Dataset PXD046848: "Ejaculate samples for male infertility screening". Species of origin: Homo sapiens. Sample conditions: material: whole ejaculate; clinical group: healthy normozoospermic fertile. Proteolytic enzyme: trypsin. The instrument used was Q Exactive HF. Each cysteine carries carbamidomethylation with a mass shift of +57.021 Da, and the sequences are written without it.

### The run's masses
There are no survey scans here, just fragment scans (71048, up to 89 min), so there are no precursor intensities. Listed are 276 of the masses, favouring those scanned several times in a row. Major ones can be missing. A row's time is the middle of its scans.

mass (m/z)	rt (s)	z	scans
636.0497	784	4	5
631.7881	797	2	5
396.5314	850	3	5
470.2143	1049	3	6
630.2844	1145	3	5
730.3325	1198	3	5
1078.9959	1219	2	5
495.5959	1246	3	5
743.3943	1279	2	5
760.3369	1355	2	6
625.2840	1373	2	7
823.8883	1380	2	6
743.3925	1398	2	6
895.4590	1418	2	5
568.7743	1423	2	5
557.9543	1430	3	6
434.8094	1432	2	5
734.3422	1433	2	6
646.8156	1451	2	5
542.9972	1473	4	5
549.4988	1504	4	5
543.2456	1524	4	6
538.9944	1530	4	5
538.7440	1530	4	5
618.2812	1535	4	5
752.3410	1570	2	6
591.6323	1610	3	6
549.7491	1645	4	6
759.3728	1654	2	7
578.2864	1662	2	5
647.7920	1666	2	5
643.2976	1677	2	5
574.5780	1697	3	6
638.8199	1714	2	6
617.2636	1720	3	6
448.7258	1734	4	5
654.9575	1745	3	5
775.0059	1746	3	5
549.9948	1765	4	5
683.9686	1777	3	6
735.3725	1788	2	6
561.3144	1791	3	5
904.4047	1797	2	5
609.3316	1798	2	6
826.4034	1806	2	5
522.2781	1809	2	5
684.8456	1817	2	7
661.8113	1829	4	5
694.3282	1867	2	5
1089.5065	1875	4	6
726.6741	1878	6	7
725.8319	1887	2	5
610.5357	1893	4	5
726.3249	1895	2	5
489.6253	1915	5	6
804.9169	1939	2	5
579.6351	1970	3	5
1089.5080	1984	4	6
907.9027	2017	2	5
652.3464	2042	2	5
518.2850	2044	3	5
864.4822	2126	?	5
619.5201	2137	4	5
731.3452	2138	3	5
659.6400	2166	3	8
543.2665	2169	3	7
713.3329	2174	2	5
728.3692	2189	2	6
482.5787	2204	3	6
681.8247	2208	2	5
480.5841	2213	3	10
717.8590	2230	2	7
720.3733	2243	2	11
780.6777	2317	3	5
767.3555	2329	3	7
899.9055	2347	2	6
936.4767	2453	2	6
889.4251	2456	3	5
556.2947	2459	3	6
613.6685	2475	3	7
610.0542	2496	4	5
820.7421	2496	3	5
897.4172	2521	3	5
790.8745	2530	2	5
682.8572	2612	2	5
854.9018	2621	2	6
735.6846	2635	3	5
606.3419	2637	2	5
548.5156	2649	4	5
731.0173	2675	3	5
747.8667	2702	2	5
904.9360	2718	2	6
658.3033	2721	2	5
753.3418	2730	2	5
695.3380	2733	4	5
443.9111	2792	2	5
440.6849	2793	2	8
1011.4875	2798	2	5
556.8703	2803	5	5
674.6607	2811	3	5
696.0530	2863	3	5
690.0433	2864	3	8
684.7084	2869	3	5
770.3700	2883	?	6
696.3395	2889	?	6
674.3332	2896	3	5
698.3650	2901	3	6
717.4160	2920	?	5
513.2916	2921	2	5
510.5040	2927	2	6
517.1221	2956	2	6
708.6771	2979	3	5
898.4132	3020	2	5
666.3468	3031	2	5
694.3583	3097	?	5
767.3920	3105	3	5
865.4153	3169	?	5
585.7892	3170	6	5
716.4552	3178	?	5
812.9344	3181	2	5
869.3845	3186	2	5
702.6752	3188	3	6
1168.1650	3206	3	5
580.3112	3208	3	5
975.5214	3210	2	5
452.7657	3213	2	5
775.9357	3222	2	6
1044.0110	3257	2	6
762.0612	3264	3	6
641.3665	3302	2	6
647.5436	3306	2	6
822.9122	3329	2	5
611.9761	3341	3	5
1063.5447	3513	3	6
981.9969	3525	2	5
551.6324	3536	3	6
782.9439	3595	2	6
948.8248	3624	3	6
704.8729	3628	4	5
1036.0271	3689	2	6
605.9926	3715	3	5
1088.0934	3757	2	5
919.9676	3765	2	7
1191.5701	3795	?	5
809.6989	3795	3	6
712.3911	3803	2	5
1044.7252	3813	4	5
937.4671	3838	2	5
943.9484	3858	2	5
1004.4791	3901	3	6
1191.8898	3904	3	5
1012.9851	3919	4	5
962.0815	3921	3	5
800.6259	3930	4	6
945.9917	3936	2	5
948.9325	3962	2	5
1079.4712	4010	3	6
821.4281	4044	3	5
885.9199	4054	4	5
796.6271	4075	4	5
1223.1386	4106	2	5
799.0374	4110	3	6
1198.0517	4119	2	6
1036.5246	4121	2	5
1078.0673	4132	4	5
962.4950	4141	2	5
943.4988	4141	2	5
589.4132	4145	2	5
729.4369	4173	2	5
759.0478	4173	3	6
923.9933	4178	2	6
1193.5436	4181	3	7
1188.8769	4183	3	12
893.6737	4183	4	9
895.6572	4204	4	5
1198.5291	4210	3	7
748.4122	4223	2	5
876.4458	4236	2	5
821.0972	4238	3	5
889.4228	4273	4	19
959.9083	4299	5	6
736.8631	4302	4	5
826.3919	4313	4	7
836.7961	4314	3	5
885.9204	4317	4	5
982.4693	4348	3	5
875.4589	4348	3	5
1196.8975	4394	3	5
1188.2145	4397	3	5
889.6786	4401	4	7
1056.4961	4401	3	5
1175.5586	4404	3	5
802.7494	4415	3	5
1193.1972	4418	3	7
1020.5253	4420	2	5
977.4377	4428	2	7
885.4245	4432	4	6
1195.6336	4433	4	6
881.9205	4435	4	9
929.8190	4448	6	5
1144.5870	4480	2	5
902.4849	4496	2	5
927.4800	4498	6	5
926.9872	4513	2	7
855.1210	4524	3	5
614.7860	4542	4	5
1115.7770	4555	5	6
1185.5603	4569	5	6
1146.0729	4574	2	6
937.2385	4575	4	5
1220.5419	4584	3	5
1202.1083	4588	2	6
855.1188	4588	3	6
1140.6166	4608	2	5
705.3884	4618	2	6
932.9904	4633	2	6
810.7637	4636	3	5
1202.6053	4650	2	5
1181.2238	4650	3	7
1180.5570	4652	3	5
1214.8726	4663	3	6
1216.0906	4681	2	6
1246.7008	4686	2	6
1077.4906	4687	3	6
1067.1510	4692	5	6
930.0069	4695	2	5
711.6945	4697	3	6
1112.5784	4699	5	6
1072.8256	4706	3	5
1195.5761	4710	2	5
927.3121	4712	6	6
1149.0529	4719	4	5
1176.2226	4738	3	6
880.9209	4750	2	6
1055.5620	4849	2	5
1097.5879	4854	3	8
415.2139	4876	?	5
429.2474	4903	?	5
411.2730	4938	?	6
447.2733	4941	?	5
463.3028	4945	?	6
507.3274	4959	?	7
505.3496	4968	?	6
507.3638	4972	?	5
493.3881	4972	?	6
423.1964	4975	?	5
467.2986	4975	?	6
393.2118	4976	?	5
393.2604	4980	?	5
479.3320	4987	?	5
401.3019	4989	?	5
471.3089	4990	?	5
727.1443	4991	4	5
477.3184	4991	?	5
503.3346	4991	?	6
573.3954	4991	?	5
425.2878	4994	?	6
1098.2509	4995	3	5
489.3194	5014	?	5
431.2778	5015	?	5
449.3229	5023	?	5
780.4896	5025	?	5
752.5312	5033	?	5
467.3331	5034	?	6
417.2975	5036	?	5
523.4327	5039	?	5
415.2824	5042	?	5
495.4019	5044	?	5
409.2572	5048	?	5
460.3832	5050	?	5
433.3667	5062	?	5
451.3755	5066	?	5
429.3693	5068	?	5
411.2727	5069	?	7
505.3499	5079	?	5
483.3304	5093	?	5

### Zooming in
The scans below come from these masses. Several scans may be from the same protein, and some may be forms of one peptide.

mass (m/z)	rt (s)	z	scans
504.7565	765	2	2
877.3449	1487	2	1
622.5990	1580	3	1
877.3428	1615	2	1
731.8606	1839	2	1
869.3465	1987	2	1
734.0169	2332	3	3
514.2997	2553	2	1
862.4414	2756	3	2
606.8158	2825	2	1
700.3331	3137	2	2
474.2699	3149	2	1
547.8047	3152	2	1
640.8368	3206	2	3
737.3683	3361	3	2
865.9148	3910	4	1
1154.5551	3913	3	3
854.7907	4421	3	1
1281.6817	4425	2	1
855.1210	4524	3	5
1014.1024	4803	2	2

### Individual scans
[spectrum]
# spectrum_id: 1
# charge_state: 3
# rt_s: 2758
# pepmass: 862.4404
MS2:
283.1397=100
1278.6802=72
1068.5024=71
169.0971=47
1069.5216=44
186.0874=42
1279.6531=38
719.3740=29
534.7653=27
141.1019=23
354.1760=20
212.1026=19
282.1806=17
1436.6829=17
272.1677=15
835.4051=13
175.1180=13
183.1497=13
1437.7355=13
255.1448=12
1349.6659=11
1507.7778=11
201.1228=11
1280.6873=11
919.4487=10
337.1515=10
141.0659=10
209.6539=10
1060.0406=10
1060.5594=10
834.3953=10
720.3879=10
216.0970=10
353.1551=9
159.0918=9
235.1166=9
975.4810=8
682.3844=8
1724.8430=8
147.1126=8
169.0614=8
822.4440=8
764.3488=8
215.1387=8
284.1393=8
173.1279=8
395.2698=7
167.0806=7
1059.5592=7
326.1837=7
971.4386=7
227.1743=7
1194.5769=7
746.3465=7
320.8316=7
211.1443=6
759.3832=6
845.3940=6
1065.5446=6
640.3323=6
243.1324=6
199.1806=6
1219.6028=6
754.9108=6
Peak assignments:
175.12: y1 +R
272.17: y2 +P
719.37: y6
834.40: y7 +D
1068.50: y9 +PH
534.77: y9^2
1278.68: y11 +PI
1507.78: y14 +ASA
1059.56: y20^2
186.09: b2 +AN
283.14: b3 +P
354.18: b4 +A
169.06: b2-NH3
337.15: b4-NH3
1060.56: b11-H2O
1219.60: b13-NH3
255.14: a3
326.18: a4
141.10: internal PA-CO
169.10: internal PA
173.13: internal LS-CO
183.15: internal PI-CO
199.18: internal IL-CO
201.12: internal LS
211.14: internal PI
212.10: internal NP
227.17: internal IL
235.12: internal PH
282.18: internal PAI
Peptide: ANPANPAILSEASAPIPHDGNLYPR
Confidence: probable

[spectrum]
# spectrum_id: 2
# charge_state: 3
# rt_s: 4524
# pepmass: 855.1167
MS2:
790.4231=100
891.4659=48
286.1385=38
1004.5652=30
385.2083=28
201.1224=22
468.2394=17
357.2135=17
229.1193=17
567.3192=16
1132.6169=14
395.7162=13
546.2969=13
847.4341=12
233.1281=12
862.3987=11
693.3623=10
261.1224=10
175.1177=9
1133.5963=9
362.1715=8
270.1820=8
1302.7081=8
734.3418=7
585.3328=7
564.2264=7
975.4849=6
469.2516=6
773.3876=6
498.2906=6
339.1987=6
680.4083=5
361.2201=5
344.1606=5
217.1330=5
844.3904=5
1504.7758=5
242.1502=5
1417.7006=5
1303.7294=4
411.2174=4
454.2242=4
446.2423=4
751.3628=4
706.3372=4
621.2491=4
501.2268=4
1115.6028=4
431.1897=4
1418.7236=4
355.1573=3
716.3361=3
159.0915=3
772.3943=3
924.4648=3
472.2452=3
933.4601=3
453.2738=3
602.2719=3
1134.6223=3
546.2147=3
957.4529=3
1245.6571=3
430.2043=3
Peak assignments:
175.12: y1 +R
361.22: y3 +SV
546.30: y5 +GQ
693.36: y6 +F
790.42: y7 +P
395.72: y7^2
891.47: y8 +T
446.24: y8^2
1004.57: y9 +I
1132.62: y10 +Q
1302.71: y12 +GL
1504.78: y14 +SN(deam)
933.46: y17^2 +PYT
229.12: b2 +DI
286.14: b3 +G
385.21: b4 +V
498.29: b5 +I
585.33: b6 +S
472.25: y4-NH3
773.39: y7-NH3
1115.60: y10-NH3
924.46: y17-H2O^2
567.32: b6-H2O
680.41: b7-H2O
201.12: a2
357.21: a4
233.13: internal PY-CO
242.15: internal LQ
261.12: internal PY
270.18: internal IGV
344.16: internal PYT-H2O
362.17: internal PYT
564.23: internal PYTSN(deam)
621.25: internal PYTSN(deam)G
Peptide: DIGVISLPYTSN(deam)GLQITPFGQSVR
Confidence: probable

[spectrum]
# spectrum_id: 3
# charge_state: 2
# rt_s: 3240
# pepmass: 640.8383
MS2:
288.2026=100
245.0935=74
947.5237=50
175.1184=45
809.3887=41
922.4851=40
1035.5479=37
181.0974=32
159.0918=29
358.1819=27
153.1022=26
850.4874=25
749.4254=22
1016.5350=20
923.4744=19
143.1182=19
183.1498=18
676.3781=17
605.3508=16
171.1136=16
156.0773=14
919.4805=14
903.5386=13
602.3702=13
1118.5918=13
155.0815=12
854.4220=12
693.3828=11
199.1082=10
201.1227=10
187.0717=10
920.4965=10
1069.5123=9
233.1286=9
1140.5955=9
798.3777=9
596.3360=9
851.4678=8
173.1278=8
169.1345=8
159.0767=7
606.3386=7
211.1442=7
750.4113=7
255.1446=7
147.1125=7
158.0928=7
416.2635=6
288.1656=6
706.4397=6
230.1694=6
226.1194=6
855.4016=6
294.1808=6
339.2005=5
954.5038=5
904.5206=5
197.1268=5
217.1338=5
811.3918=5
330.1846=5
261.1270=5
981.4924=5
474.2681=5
Peak assignments:
175.12: y1 +R
288.20: y2 +L
416.26: y3 +Q
602.37: y5 +SV
749.43: y6 +F
850.49: y7 +T
947.52: y8 +P
474.27: y8^2
187.07: b2 +DA
158.09: y1-NH3
159.08: a2
Peptide: DAFPTFSVQLR
Confidence: confident
Further peaks fit a co-eluting peptide: KPLQEPPIPGWAGYLPR/3 at m/z 640.36, with b5 596.34, y6 676.38, y8 919.48, y9 1016.54

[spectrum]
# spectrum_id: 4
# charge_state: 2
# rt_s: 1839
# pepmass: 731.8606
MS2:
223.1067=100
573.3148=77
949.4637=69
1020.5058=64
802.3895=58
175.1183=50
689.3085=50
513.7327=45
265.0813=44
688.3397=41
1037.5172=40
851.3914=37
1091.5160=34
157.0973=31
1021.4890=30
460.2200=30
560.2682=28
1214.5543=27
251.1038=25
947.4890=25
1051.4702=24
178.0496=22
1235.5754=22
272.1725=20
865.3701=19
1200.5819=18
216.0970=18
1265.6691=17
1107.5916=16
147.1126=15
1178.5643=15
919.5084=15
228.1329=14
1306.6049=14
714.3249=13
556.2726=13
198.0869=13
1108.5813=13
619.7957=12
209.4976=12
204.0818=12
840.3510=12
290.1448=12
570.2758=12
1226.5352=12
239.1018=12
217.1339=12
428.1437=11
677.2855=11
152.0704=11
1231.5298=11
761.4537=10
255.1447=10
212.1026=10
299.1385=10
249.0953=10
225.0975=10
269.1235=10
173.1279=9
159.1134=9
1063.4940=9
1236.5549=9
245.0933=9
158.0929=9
Peak assignments:
175.12: y1 +R
272.17: y2 +P
560.27: y4 +CQ
689.31: y5 +E
802.39: y6 +L
949.46: y7 +F
1020.51: y8 +A
1091.52: y9 +A
1178.56: y10 +S
1235.58: y11 +G
1306.60: y12 +A
157.10: b2 +GV
228.13: b3 +A
1063.49: b11
158.09: y1-NH3
255.14: y2-NH3
198.09: internal AGS-H2O
216.10: internal AGS
Peptide: GVAGSAAFLECQPR
Confidence: confident

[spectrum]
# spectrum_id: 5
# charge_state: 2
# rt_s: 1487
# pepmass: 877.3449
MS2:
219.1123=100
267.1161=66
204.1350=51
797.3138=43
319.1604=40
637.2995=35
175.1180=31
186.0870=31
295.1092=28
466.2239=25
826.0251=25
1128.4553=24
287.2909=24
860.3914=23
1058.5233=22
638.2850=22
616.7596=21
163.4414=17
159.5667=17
Peak assignments:
204.14: y2 +GK
319.16: y3 +D
466.22: y4 +F
637.30: y6 +GN
797.31: y7 +C
295.11: b2 +YM
267.12: a2
186.09: internal GQ
Peptide: YMGQM(ox)CGLCGNFDGK
Confidence: probable

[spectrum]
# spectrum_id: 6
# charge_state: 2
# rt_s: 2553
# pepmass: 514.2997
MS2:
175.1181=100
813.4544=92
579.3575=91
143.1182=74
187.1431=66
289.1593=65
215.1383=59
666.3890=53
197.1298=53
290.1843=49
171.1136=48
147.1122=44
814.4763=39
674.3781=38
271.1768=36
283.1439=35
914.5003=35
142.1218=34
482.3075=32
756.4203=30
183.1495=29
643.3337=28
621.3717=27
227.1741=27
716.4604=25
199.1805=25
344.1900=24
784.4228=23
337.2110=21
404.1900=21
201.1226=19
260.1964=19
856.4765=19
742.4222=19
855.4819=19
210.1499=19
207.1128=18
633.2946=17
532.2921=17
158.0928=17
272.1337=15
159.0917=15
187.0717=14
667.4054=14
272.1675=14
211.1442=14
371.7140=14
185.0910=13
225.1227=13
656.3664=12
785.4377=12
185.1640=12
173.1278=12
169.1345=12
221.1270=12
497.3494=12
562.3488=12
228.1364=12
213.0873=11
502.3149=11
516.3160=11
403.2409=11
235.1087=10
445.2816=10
Peak assignments:
175.12: y1 +R
272.17: y2 +P
482.31: y4 +PL
579.36: y5 +P
290.18: y5^2
666.39: y6 +S
813.45: y7 +F
914.50: y8 +T
215.14: b2 +IT
643.33: b6
756.42: b7 +L
158.09: y1-NH3
197.13: b2-H2O
344.19: b3-H2O
187.14: a2
Peptide: ITFSPPLPR
Confidence: confident

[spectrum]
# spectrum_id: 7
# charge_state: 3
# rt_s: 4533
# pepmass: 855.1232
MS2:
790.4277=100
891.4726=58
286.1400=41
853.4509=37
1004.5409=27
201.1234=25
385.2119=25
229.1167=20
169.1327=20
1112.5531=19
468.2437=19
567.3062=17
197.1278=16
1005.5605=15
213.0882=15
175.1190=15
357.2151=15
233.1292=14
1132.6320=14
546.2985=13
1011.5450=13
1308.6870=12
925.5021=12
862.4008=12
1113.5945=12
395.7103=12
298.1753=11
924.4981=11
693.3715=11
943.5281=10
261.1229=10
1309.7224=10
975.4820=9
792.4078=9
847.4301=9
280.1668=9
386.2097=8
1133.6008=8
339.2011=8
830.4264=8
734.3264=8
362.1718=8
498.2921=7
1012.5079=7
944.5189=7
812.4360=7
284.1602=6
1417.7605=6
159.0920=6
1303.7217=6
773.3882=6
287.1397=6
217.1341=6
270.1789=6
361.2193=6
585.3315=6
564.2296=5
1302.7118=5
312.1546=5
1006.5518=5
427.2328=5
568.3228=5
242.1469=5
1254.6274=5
The same precursor as scan 2 and at about the same time. The peaks in common include that scan's y3, y5, y6, y7, y7^2, y8, y10 and y12.
Peak assignments:
175.12: y1 +R
361.22: y3 +SV
546.30: y5 +GQ
693.37: y6 +F
790.43: y7 +P
395.71: y7^2
891.47: y8 +T
1004.54: y9 +I
1132.63: y10 +Q
1302.71: y12 +GL
1417.76: y13 +N(deam)
229.12: b2 +DI
286.14: b3 +G
385.21: b4 +V
498.29: b5 +I
585.33: b6 +S
773.39: y7-NH3
567.31: b6-H2O
201.12: a2
357.22: a4
233.13: internal PY-CO
261.12: internal PY
270.18: internal IGV
280.17: internal SLP-H2O
298.18: internal SLP
362.17: internal PYT
564.23: internal PYTSN(deam)
1303.72: y12 iso1
Peptide: DIGVISLPYTSN(deam)GLQITPFGQSVR
Confidence: possible
Other candidates: DIGVISLPYTSNGLQITPFGQSVR as its M+1 isotope (possible)

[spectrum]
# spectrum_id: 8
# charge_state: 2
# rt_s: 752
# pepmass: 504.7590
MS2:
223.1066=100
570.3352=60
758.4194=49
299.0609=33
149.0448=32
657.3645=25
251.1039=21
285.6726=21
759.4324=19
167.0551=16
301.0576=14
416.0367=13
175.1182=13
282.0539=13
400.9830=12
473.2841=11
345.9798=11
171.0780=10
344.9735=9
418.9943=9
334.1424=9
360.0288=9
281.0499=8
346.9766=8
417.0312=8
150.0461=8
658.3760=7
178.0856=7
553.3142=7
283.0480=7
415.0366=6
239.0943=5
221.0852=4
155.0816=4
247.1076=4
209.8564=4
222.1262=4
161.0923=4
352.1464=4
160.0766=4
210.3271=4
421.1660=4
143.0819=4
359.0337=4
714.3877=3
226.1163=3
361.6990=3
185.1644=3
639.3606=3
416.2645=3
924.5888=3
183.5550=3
Peak assignments:
175.12: y1 +R
416.26: y3 +LQ
473.28: y4 +G
570.34: y5 +P
285.67: y5^2
657.36: y6 +S
758.42: y7 +T
251.10: b2 +SY
352.15: b3 +T
553.31: y5-NH3
639.36: y6-H2O
334.14: b3-H2O
421.17: b4-H2O
223.11: a2
155.08: internal PG
Peptide: SYTSPGLQR
Confidence: confident

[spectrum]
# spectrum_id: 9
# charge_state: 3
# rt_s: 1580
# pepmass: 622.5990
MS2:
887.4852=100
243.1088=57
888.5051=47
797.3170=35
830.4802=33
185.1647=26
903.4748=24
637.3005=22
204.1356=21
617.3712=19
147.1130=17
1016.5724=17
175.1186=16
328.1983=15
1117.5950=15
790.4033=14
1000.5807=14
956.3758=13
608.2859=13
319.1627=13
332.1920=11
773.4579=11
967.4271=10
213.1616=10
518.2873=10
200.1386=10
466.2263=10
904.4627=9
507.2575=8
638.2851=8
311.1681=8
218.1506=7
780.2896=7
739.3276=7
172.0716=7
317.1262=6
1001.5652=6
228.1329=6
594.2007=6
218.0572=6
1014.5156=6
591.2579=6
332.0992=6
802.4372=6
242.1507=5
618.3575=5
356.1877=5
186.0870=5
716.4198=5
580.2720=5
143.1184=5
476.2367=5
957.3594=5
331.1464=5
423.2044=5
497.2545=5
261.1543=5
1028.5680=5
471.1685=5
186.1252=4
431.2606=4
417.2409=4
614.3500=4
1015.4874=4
Compared with scan 5, this peptide measures about 112.10 Da heavier. The peaks in common include that scan's y2, y3, y4, y6 and y7.
Peak assignments:
147.11: y1 +K
204.14: y2 +G
319.16: y3 +D
466.23: y4 +F
580.27: y5 +N
637.30: y6 +G
797.32: y7 +C
967.43: y9 +GL
423.20: b3 +KYM
608.29: b5 +GQ
739.33: b6 +M
956.38: b8 +CG
186.13: y2-H2O
780.29: y7-NH3
591.26: b5-NH3
317.13: internal MGQ
332.10: internal CGN
Peptide: KYMGQMCGLCGNFDGK
Confidence: confident

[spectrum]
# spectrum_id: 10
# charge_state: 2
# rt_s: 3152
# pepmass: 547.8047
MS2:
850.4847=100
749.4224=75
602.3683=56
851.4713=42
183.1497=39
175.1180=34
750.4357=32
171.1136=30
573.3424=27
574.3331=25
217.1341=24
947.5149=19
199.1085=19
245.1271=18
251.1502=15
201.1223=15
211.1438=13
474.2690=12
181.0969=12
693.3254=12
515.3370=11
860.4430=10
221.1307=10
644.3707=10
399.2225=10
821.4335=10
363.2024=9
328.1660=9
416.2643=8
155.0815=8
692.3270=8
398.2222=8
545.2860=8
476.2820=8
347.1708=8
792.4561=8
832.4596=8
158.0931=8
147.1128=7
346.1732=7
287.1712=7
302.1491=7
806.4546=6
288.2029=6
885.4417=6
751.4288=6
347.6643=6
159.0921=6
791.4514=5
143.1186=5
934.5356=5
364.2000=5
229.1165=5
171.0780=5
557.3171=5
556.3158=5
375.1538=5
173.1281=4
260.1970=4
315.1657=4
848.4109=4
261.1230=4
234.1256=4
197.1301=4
Compared with scan 3, the neutral mass is about 186.07 Da lighter. Recurring here: scan 3's y1, y2, y3, y5, y6, y7, y8 and y8^2.
Peak assignments:
175.12: y1 +R
288.20: y2 +L
416.26: y3 +Q
515.34: y4 +V
602.37: y5 +S
749.42: y6 +F
850.48: y7 +T
947.51: y8 +P
474.27: y8^2
245.13: b2 +FP
346.17: b3 +T
158.09: y1-NH3
832.46: y7-H2O
328.17: b3-H2O
217.13: a2
171.11: internal PT-CO
181.10: internal PT-H2O
199.11: internal PT
315.17: internal SVQ
Peptide: FPTFSVQLR
Confidence: confident

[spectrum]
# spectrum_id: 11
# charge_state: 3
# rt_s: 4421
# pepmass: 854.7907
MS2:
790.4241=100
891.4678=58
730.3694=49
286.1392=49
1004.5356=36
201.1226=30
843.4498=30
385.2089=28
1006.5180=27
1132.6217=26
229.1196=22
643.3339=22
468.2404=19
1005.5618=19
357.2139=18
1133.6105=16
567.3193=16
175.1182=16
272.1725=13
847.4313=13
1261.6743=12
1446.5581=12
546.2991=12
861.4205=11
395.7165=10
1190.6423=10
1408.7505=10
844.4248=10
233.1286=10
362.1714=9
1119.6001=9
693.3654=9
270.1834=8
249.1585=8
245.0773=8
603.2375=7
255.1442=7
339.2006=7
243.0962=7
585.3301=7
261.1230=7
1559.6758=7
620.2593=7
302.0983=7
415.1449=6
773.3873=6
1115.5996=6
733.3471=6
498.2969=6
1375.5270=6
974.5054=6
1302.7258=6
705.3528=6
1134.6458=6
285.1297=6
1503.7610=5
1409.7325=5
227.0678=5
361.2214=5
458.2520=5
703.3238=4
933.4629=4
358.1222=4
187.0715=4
Against scan 2, the neutral mass is about 0.98 Da lighter. Shared peaks include scan 2's y3, y5, y6, y7, y7^2, y8, y10 and y12.
Peak assignments:
175.12: y1 +R
361.22: y3 +SV
546.30: y5 +GQ
693.37: y6 +F
790.42: y7 +P
395.72: y7^2
891.47: y8 +T
1004.54: y9 +I
1132.62: y10 +Q
1302.73: y12 +GL
229.12: b2 +DI
286.14: b3 +G
385.21: b4 +V
498.30: b5 +I
585.33: b6 +S
773.39: y7-NH3
1115.60: y10-NH3
567.32: b6-H2O
201.12: a2
357.21: a4
233.13: internal PY-CO
261.12: internal PY
270.18: internal IGV
362.17: internal PYT
Peptide: DIGVISLPYTSNGLQITPFGQSVR
Confidence: confident

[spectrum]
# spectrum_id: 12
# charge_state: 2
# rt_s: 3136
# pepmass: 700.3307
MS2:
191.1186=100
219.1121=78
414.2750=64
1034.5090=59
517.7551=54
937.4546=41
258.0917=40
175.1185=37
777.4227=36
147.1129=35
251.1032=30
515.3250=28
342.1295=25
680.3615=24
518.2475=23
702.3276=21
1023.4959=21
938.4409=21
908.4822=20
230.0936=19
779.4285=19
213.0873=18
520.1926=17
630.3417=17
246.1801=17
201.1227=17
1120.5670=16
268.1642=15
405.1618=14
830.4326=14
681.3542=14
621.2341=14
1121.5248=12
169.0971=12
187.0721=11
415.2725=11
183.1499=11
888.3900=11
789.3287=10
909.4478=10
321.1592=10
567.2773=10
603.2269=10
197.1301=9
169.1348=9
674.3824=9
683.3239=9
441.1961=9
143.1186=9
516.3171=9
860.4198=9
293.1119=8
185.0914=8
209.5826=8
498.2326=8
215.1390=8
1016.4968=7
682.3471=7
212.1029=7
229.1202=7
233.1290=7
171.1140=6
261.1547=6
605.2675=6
Peak assignments:
175.12: y1 +R
567.28: y4 +NFM
680.36: y5 +I
779.43: y6 +V
908.48: y7 +E
1023.50: y8 +D
1120.57: y9 +P
251.10: a2
Peptide: DYPDEVINFMR as its M+1 isotope
Confidence: probable

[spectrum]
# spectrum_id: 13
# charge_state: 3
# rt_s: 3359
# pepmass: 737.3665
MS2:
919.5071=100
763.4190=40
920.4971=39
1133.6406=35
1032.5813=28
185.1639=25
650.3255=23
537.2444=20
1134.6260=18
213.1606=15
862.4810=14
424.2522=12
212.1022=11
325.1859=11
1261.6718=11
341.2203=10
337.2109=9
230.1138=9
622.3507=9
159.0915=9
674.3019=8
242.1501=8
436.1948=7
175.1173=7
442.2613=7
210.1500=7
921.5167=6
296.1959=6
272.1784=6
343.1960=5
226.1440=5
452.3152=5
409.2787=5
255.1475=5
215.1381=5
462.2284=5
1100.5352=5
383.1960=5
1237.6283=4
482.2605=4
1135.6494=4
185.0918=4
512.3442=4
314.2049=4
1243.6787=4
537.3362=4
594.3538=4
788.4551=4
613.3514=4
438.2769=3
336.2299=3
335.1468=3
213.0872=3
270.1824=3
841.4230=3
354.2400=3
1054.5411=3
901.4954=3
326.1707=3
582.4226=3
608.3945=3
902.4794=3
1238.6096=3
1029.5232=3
Peak assignments:
175.12: y1 +R
462.23: y4 +SAE
674.30: y6 +PD
1029.52: y9 +ELI
1100.54: y10 +A
1237.63: y11 +H
841.42: y15^2
272.18: a2
159.09: Imm-W
Peptide: WLNDPSFIHAELIPDSAER
Confidence: probable
Further peaks fit a co-eluting peptide: VLQTLGVLLTTCR/2 at m/z 737.43, with y2 335.15, y3 436.19, b4 442.26, y4 537.24, y5 650.33, y7 862.48, y9 1032.58

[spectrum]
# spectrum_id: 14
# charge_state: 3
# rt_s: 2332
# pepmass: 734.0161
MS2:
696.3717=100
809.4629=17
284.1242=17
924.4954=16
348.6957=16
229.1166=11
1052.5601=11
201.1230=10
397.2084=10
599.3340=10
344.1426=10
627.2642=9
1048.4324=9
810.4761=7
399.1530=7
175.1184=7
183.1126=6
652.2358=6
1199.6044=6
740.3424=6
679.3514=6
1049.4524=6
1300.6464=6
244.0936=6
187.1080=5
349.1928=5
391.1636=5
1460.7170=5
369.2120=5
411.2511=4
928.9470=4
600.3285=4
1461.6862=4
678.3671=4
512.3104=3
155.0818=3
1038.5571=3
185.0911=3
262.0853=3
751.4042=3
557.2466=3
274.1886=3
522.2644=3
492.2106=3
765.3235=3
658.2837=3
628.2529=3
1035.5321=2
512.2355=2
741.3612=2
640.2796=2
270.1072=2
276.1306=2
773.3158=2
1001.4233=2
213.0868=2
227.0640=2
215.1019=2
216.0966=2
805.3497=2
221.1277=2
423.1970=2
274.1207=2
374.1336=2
Peak assignments:
175.12: y1 +R
274.19: y2 +V
411.25: y3 +H
599.33: y5 +ST
696.37: y6 +P
348.70: y6^2
809.46: y7 +I
924.50: y8 +D
1052.56: y9 +Q
1199.60: y10 +F
1300.65: y11 +T
1460.72: y12 +C
928.95: y16^2
229.12: b2 +LD
344.14: b3 +D
627.26: b6 +PGE
740.34: b7 +I
1001.42: b9 +CT
678.37: y6-H2O
679.35: y6-NH3
1035.53: y9-NH3
201.12: a2
155.08: internal PG
185.09: internal PS
213.09: internal DP
216.10: internal QD-CO
244.09: internal QD
262.09: internal CT
270.11: internal DPG
274.12: internal IC
284.12: internal PGE
391.16: internal FQD
397.21: internal PGEI
399.15: internal DPGE
423.20: internal PSTH
492.21: internal TFQD
522.26: internal PSTHV
658.28: internal PGEICT
Peptide: LDDPGEICTFQDIPSTHVR
Confidence: confident

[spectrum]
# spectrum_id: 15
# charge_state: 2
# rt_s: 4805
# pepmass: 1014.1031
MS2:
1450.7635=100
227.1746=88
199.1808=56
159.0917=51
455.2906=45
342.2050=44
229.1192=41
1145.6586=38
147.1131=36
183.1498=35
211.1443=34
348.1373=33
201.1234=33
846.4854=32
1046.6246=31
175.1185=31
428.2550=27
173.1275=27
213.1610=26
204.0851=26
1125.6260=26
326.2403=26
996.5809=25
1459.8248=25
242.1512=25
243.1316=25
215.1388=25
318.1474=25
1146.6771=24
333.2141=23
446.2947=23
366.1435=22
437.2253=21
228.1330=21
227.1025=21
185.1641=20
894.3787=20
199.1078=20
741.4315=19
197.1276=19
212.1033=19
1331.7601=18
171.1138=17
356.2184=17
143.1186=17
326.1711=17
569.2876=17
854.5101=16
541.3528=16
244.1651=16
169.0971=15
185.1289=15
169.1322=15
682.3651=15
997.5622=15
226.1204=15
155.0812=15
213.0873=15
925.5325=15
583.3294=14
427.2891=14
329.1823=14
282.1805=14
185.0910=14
Peak assignments:
147.11: y1 +K
333.21: y3 +SV
446.29: y4 +I
846.49: y8
1046.62: y10 +TV
1145.66: y11 +V
1331.76: y13 +SV
1459.82: y15 +GA
227.17: b2 +II
326.24: b3 +V
455.29: b4 +E
741.43: y7-H2O
199.18: a2
427.29: a4
329.18: internal LGAS
Peptide: IIVELGASVVTVSEAIISVK
Confidence: confident

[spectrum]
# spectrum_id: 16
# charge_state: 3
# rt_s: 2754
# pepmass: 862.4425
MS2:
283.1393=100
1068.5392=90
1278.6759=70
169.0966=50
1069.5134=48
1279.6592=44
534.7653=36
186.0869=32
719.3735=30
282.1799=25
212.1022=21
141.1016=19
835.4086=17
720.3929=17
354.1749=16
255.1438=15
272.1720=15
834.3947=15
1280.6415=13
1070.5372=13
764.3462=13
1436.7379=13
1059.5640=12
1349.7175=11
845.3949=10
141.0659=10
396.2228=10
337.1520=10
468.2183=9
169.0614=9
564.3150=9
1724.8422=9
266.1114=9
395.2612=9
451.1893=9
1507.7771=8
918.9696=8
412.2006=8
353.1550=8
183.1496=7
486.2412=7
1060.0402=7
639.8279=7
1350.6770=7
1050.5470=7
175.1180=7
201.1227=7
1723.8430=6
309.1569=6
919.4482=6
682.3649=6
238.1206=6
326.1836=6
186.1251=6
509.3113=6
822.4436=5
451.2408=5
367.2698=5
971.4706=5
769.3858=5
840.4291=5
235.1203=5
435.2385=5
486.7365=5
Same precursor as scan 1 and at about the same time. Recurring here: that scan's y1, y2, y6, y7, y9^2, y11, y14 and y20^2.
Peak assignments:
175.12: y1 +R
272.17: y2 +P
435.24: y3 +Y
719.37: y6 +GNL
834.39: y7 +D
971.47: y8 +H
486.24: y8^2
1068.54: y9 +P
534.77: y9^2
1278.68: y11 +PI
639.83: y11^2
1349.72: y12 +A
1436.74: y13 +S
1507.78: y14 +A
1723.84: y16 +SE
918.97: y17^2 +L
1059.56: y20^2 +PAI
186.09: b2 +AN
283.14: b3 +P
354.17: b4 +A
468.22: b5 +N
1050.55: y20-H2O^2
169.06: b2-NH3
266.11: b3-NH3
337.15: b4-NH3
451.19: b5-NH3
255.14: a3
326.18: a4
141.10: internal PA-CO
169.10: internal PA
201.12: internal LS
212.10: internal NP
235.12: internal PH
282.18: internal PAI
396.22: internal NPAI
564.32: internal PANPAI
1724.84: y16 iso1
Peptide: ANPANPAILSEASAPIPHDGNLYPR
Confidence: confident

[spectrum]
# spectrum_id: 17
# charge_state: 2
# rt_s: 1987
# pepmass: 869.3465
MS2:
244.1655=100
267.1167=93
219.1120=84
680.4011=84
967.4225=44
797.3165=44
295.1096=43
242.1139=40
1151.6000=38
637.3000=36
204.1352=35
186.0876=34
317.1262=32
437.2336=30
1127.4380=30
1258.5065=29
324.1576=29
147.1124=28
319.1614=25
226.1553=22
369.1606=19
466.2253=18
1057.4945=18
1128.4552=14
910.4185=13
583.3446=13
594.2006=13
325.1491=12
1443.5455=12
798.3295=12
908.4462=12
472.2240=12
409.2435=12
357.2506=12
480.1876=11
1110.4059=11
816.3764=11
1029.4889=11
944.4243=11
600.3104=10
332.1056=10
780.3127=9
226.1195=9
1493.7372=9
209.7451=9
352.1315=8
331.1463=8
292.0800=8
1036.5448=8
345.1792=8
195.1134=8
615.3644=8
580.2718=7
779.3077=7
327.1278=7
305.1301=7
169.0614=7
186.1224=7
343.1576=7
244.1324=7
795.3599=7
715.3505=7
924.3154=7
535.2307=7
Against scan 5, this peptide measures about 16.00 Da lighter. Shared peaks include that scan's b2, y2, y3, y4, y6 and y7.
Peak assignments:
147.11: y1 +K
204.14: y2 +G
319.16: y3 +D
466.23: y4 +F
580.27: y5 +N
637.30: y6 +G
797.32: y7 +C
910.42: y8 +L
967.42: y9 +G
1258.51: y11 +MC
295.11: b2 +YM
352.13: b3 +G
480.19: b4 +Q
186.12: y2-H2O
779.31: y7-H2O
780.31: y7-NH3
594.20: b5-NH3
267.12: a2
317.13: internal MGQ
Peptide: YMGQMCGLCGNFDGK
Confidence: confident

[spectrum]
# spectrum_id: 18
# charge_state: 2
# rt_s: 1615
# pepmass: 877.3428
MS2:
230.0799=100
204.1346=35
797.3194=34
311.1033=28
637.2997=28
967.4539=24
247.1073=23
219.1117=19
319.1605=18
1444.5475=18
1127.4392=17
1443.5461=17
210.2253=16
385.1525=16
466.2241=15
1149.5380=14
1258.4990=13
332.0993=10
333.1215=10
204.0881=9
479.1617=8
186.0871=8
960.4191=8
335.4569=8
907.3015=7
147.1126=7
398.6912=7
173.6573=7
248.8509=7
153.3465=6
Same precursor as scan 5, but 2 min later. A modification may sit on another residue here, which would move the fragments between the two sites. Recurring here: scan 5's y2, y3, y4, y6 and y7.
Peak assignments:
147.11: y1 +K
204.13: y2 +G
319.16: y3 +D
466.22: y4 +F
637.30: y6 +GN
797.32: y7 +C
1127.44: y10 +CGL
1258.50: y11 +M
311.10: b2 +YM(ox)
247.11: b2-CH4SO
479.16: b4-NH3
332.10: internal CGN
333.12: internal M(ox)GQ
Peptide: YM(ox)GQMCGLCGNFDGK
Confidence: confident

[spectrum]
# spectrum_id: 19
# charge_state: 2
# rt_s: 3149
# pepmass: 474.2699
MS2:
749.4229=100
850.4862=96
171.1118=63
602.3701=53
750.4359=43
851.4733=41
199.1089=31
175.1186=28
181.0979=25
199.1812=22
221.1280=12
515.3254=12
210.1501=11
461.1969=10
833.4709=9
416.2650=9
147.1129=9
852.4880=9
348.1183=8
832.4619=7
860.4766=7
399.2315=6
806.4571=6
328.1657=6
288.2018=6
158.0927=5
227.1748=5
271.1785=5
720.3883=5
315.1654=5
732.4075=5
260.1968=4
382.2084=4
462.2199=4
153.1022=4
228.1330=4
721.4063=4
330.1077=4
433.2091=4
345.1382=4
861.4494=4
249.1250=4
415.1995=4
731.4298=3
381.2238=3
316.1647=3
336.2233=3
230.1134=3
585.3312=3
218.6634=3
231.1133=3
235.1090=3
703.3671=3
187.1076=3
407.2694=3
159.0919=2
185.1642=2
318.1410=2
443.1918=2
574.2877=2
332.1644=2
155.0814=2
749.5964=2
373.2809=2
Compared with scan 10, this peptide measures about 147.07 Da lighter. Shared peaks include scan 10's y1, y2, y3, y4, y5, y6 and y7. Shifted by that mass: scan 10's b3 to 199.11 (b2 here).
Peak assignments:
175.12: y1 +R
288.20: y2 +L
416.27: y3 +Q
515.33: y4 +V
602.37: y5 +S
749.42: y6 +F
850.49: y7 +T
199.11: b2 +PT
433.21: b4 +FS
158.09: y1-NH3
271.18: y2-NH3
399.23: y3-NH3
585.33: y5-NH3
731.43: y6-H2O
732.41: y6-NH3
832.46: y7-H2O
181.10: b2-H2O
328.17: b3-H2O
415.20: b4-H2O
171.11: a2
187.11: internal SV
221.13: internal TF-CO
228.13: internal VQ
231.11: internal TF-H2O
235.11: internal FS
249.13: internal TF
315.17: internal SVQ
Peptide: PTFSVQLR
Confidence: confident

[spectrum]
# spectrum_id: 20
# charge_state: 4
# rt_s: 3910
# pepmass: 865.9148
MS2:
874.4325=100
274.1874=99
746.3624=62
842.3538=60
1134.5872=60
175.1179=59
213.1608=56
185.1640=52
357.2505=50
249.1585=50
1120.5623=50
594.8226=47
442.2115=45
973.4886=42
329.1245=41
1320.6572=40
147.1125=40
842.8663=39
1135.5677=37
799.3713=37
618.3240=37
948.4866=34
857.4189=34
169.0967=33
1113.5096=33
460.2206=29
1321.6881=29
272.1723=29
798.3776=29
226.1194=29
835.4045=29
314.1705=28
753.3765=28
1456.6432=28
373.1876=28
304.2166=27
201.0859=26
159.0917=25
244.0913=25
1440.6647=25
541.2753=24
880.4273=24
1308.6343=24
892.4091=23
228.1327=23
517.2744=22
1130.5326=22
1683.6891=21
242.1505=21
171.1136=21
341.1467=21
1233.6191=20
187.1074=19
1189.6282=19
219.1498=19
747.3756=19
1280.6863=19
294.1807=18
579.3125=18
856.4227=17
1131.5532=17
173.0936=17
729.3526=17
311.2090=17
Peak assignments:
175.12: y1 +R
274.19: y2 +V
517.27: y4 +QD
618.32: y5 +T
874.43: y7 +QQ
973.49: y8 +V
1120.56: y9 +F
835.40: y21^3
213.16: b2 +LV
373.19: b3 +C
460.22: b4 +S
729.35: y6-NH3
856.42: y7-H2O
857.42: y7-NH3
442.21: b4-H2O
541.28: b5-H2O
185.16: a2
Peptide: LVCSVPGEDGIETHFDELQDVFVQQTQDVR
Confidence: probable

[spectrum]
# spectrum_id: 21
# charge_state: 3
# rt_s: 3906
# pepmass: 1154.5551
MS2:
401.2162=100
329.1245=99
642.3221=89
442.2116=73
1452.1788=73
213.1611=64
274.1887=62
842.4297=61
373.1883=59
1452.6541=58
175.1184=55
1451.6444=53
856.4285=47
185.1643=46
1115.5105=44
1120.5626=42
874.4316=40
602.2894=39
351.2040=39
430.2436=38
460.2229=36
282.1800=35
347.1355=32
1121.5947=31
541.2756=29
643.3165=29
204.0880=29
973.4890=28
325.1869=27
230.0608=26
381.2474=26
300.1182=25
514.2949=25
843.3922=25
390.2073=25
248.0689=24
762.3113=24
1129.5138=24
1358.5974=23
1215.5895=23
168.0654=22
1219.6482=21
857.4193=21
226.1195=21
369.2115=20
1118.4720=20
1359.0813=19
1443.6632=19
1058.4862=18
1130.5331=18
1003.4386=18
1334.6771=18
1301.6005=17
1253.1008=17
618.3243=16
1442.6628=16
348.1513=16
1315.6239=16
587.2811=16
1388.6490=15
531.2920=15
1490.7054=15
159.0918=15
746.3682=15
Compared with scan 20, this peptide measures about 1.01 Da heavier. Recurring here: that scan's b3, b4, y1, y2, y5, y7, y8 and y9.
Peak assignments:
175.12: y1 +R
274.19: y2 +V
618.32: y5 +TQD
746.37: y6 +Q
874.43: y7 +Q
973.49: y8 +V
1120.56: y9 +F
1219.65: y10 +V
1334.68: y11 +D
1253.10: y21^2
1452.18: y25^2
213.16: b2 +LV
373.19: b3 +C
460.22: b4 +S
856.43: y7-H2O
857.42: y7-NH3
1215.59: y20-H2O^2
1301.60: y22-H2O^2
1443.66: y25-NH3^2
442.21: b4-H2O
541.28: b5-H2O
185.16: a2
Peptide: LVCSVPGEDGIETHFDELQ(deam)DVFVQQTQDVR
Confidence: likely
Other candidates: LVCSVPGEDGIETHFDELQDVFVQQTQDVR as its M+1 isotope (unlikely)
A deamidated peptide is hard to tell from a heavier isotope of the unmodified one.

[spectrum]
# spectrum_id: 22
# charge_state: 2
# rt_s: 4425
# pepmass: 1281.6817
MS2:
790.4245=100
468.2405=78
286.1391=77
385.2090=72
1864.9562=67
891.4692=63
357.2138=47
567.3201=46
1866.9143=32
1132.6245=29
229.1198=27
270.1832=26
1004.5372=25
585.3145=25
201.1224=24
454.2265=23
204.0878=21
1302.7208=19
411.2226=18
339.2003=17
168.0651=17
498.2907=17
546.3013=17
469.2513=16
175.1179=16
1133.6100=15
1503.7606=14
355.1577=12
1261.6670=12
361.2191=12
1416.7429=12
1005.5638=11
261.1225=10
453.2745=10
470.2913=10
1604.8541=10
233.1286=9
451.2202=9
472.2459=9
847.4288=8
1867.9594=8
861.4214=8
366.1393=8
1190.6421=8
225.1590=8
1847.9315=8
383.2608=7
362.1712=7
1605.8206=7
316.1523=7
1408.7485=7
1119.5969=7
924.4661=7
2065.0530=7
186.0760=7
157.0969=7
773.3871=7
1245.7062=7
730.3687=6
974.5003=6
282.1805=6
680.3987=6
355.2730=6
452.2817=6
The same neutral mass as scan 11, in a different charge state and at about the same time. Recurring here: that scan's y1, y3, y5, y7, y8, y9, y10 and y12.
Peak assignments:
175.12: y1 +R
361.22: y3 +SV
546.30: y5 +GQ
790.42: y7 +PF
891.47: y8 +T
1004.54: y9 +I
1132.62: y10 +Q
1245.71: y11 +L
1302.72: y12 +G
1416.74: y13 +N
1604.85: y15 +TS
1864.96: y17 +PY
2065.05: y19 +SL
229.12: b2 +DI
286.14: b3 +G
385.21: b4 +V
498.29: b5 +I
585.31: b6 +S
472.25: y4-NH3
773.39: y7-NH3
1847.93: y17-NH3
924.47: y17-NH3^2
567.32: b6-H2O
680.40: b7-H2O
201.12: a2
357.21: a4
157.10: internal GV
233.13: internal PY-CO
261.12: internal PY
270.18: internal IGV
362.17: internal PYT
Peptide: DIGVISLPYTSNGLQITPFGQSVR
Confidence: confident

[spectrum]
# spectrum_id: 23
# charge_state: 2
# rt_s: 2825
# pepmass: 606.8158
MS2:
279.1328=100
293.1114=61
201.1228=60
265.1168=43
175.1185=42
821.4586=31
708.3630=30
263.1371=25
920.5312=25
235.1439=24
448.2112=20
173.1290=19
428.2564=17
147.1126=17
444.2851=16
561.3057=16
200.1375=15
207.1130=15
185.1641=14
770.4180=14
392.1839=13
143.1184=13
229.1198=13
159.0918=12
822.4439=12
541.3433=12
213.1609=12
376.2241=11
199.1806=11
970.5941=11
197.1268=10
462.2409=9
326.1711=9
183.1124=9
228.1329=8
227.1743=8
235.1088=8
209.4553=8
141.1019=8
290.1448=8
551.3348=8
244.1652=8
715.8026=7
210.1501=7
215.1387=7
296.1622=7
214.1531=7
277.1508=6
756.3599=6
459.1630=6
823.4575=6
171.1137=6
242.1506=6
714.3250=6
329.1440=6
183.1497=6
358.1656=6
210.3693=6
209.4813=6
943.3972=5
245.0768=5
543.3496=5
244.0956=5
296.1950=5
Peak assignments:
175.12: y1 +R
290.14: y2 +D
448.21: y4 +GT
561.31: y5 +L
708.36: y6 +F
821.46: y7 +L
920.53: y8 +V
293.11: b2 +YE
392.18: b3 +V
822.44: b7
265.12: a2
Peptide: YEVLFLGTDR
Confidence: confident

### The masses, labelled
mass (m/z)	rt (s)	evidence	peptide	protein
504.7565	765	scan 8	SYTSPGLQR	MUC6
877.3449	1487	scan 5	YMGQM(ox)CGLCGNFDGK	MUC6
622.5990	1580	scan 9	KYMGQMCGLCGNFDGK	MUC6
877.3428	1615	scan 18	YM(ox)GQMCGLCGNFDGK	MUC6
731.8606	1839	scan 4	GVAGSAAFLECQPR	SEMA3F
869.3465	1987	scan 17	YMGQMCGLCGNFDGK	MUC6
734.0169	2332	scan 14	LDDPGEICTFQDIPSTHVR	MUC6
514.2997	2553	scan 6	ITFSPPLPR	IL4I1
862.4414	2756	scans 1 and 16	ANPANPAILSEASAPIPHDGNLYPR	SDCBP
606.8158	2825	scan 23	YEVLFLGTDR	SEMA3F
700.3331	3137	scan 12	DYPDEVINFMR as its M+1 isotope	SEMA3F
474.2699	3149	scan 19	PTFSVQLR	MUC6
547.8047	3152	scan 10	FPTFSVQLR	MUC6
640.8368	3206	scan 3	DAFPTFSVQLR	MUC6
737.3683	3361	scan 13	WLNDPSFIHAELIPDSAER	SEMA3F
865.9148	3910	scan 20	LVCSVPGEDGIETHFDELQDVFVQQTQDVR	SEMA3F
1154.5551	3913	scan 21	LVCSVPGEDGIETHFDELQ(deam)DVFVQQTQDVR (uncertain)	SEMA3F, if the peptide is right
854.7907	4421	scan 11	DIGVISLPYTSNGLQITPFGQSVR	MUC6
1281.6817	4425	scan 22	DIGVISLPYTSNGLQITPFGQSVR	MUC6
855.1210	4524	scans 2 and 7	DIGVISLPYTSN(deam)GLQITPFGQSVR	MUC6
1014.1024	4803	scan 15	IIVELGASVVTVSEAIISVK	MUC6

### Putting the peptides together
- Scans 2, 3, 5, 7, 8, 9, 10, 11, 14, 15, 17, 18, 19 and 22: 9 peptides of Mucin-6 (MUC6, Q6W4X9). These scans cover residues 23-31, 77-87, 97-140, 167-182 and 206-224 of its 2439 residues.
- Scans 4, 12, 13, 20 and 23: 5 peptides of Semaphorin-3F (SEMA3F, Q13275). These scans cover residues 252-270, 322-351, 426-436, 478-487 and 616-629 of its 785 residues. Scan 21 may belong here too.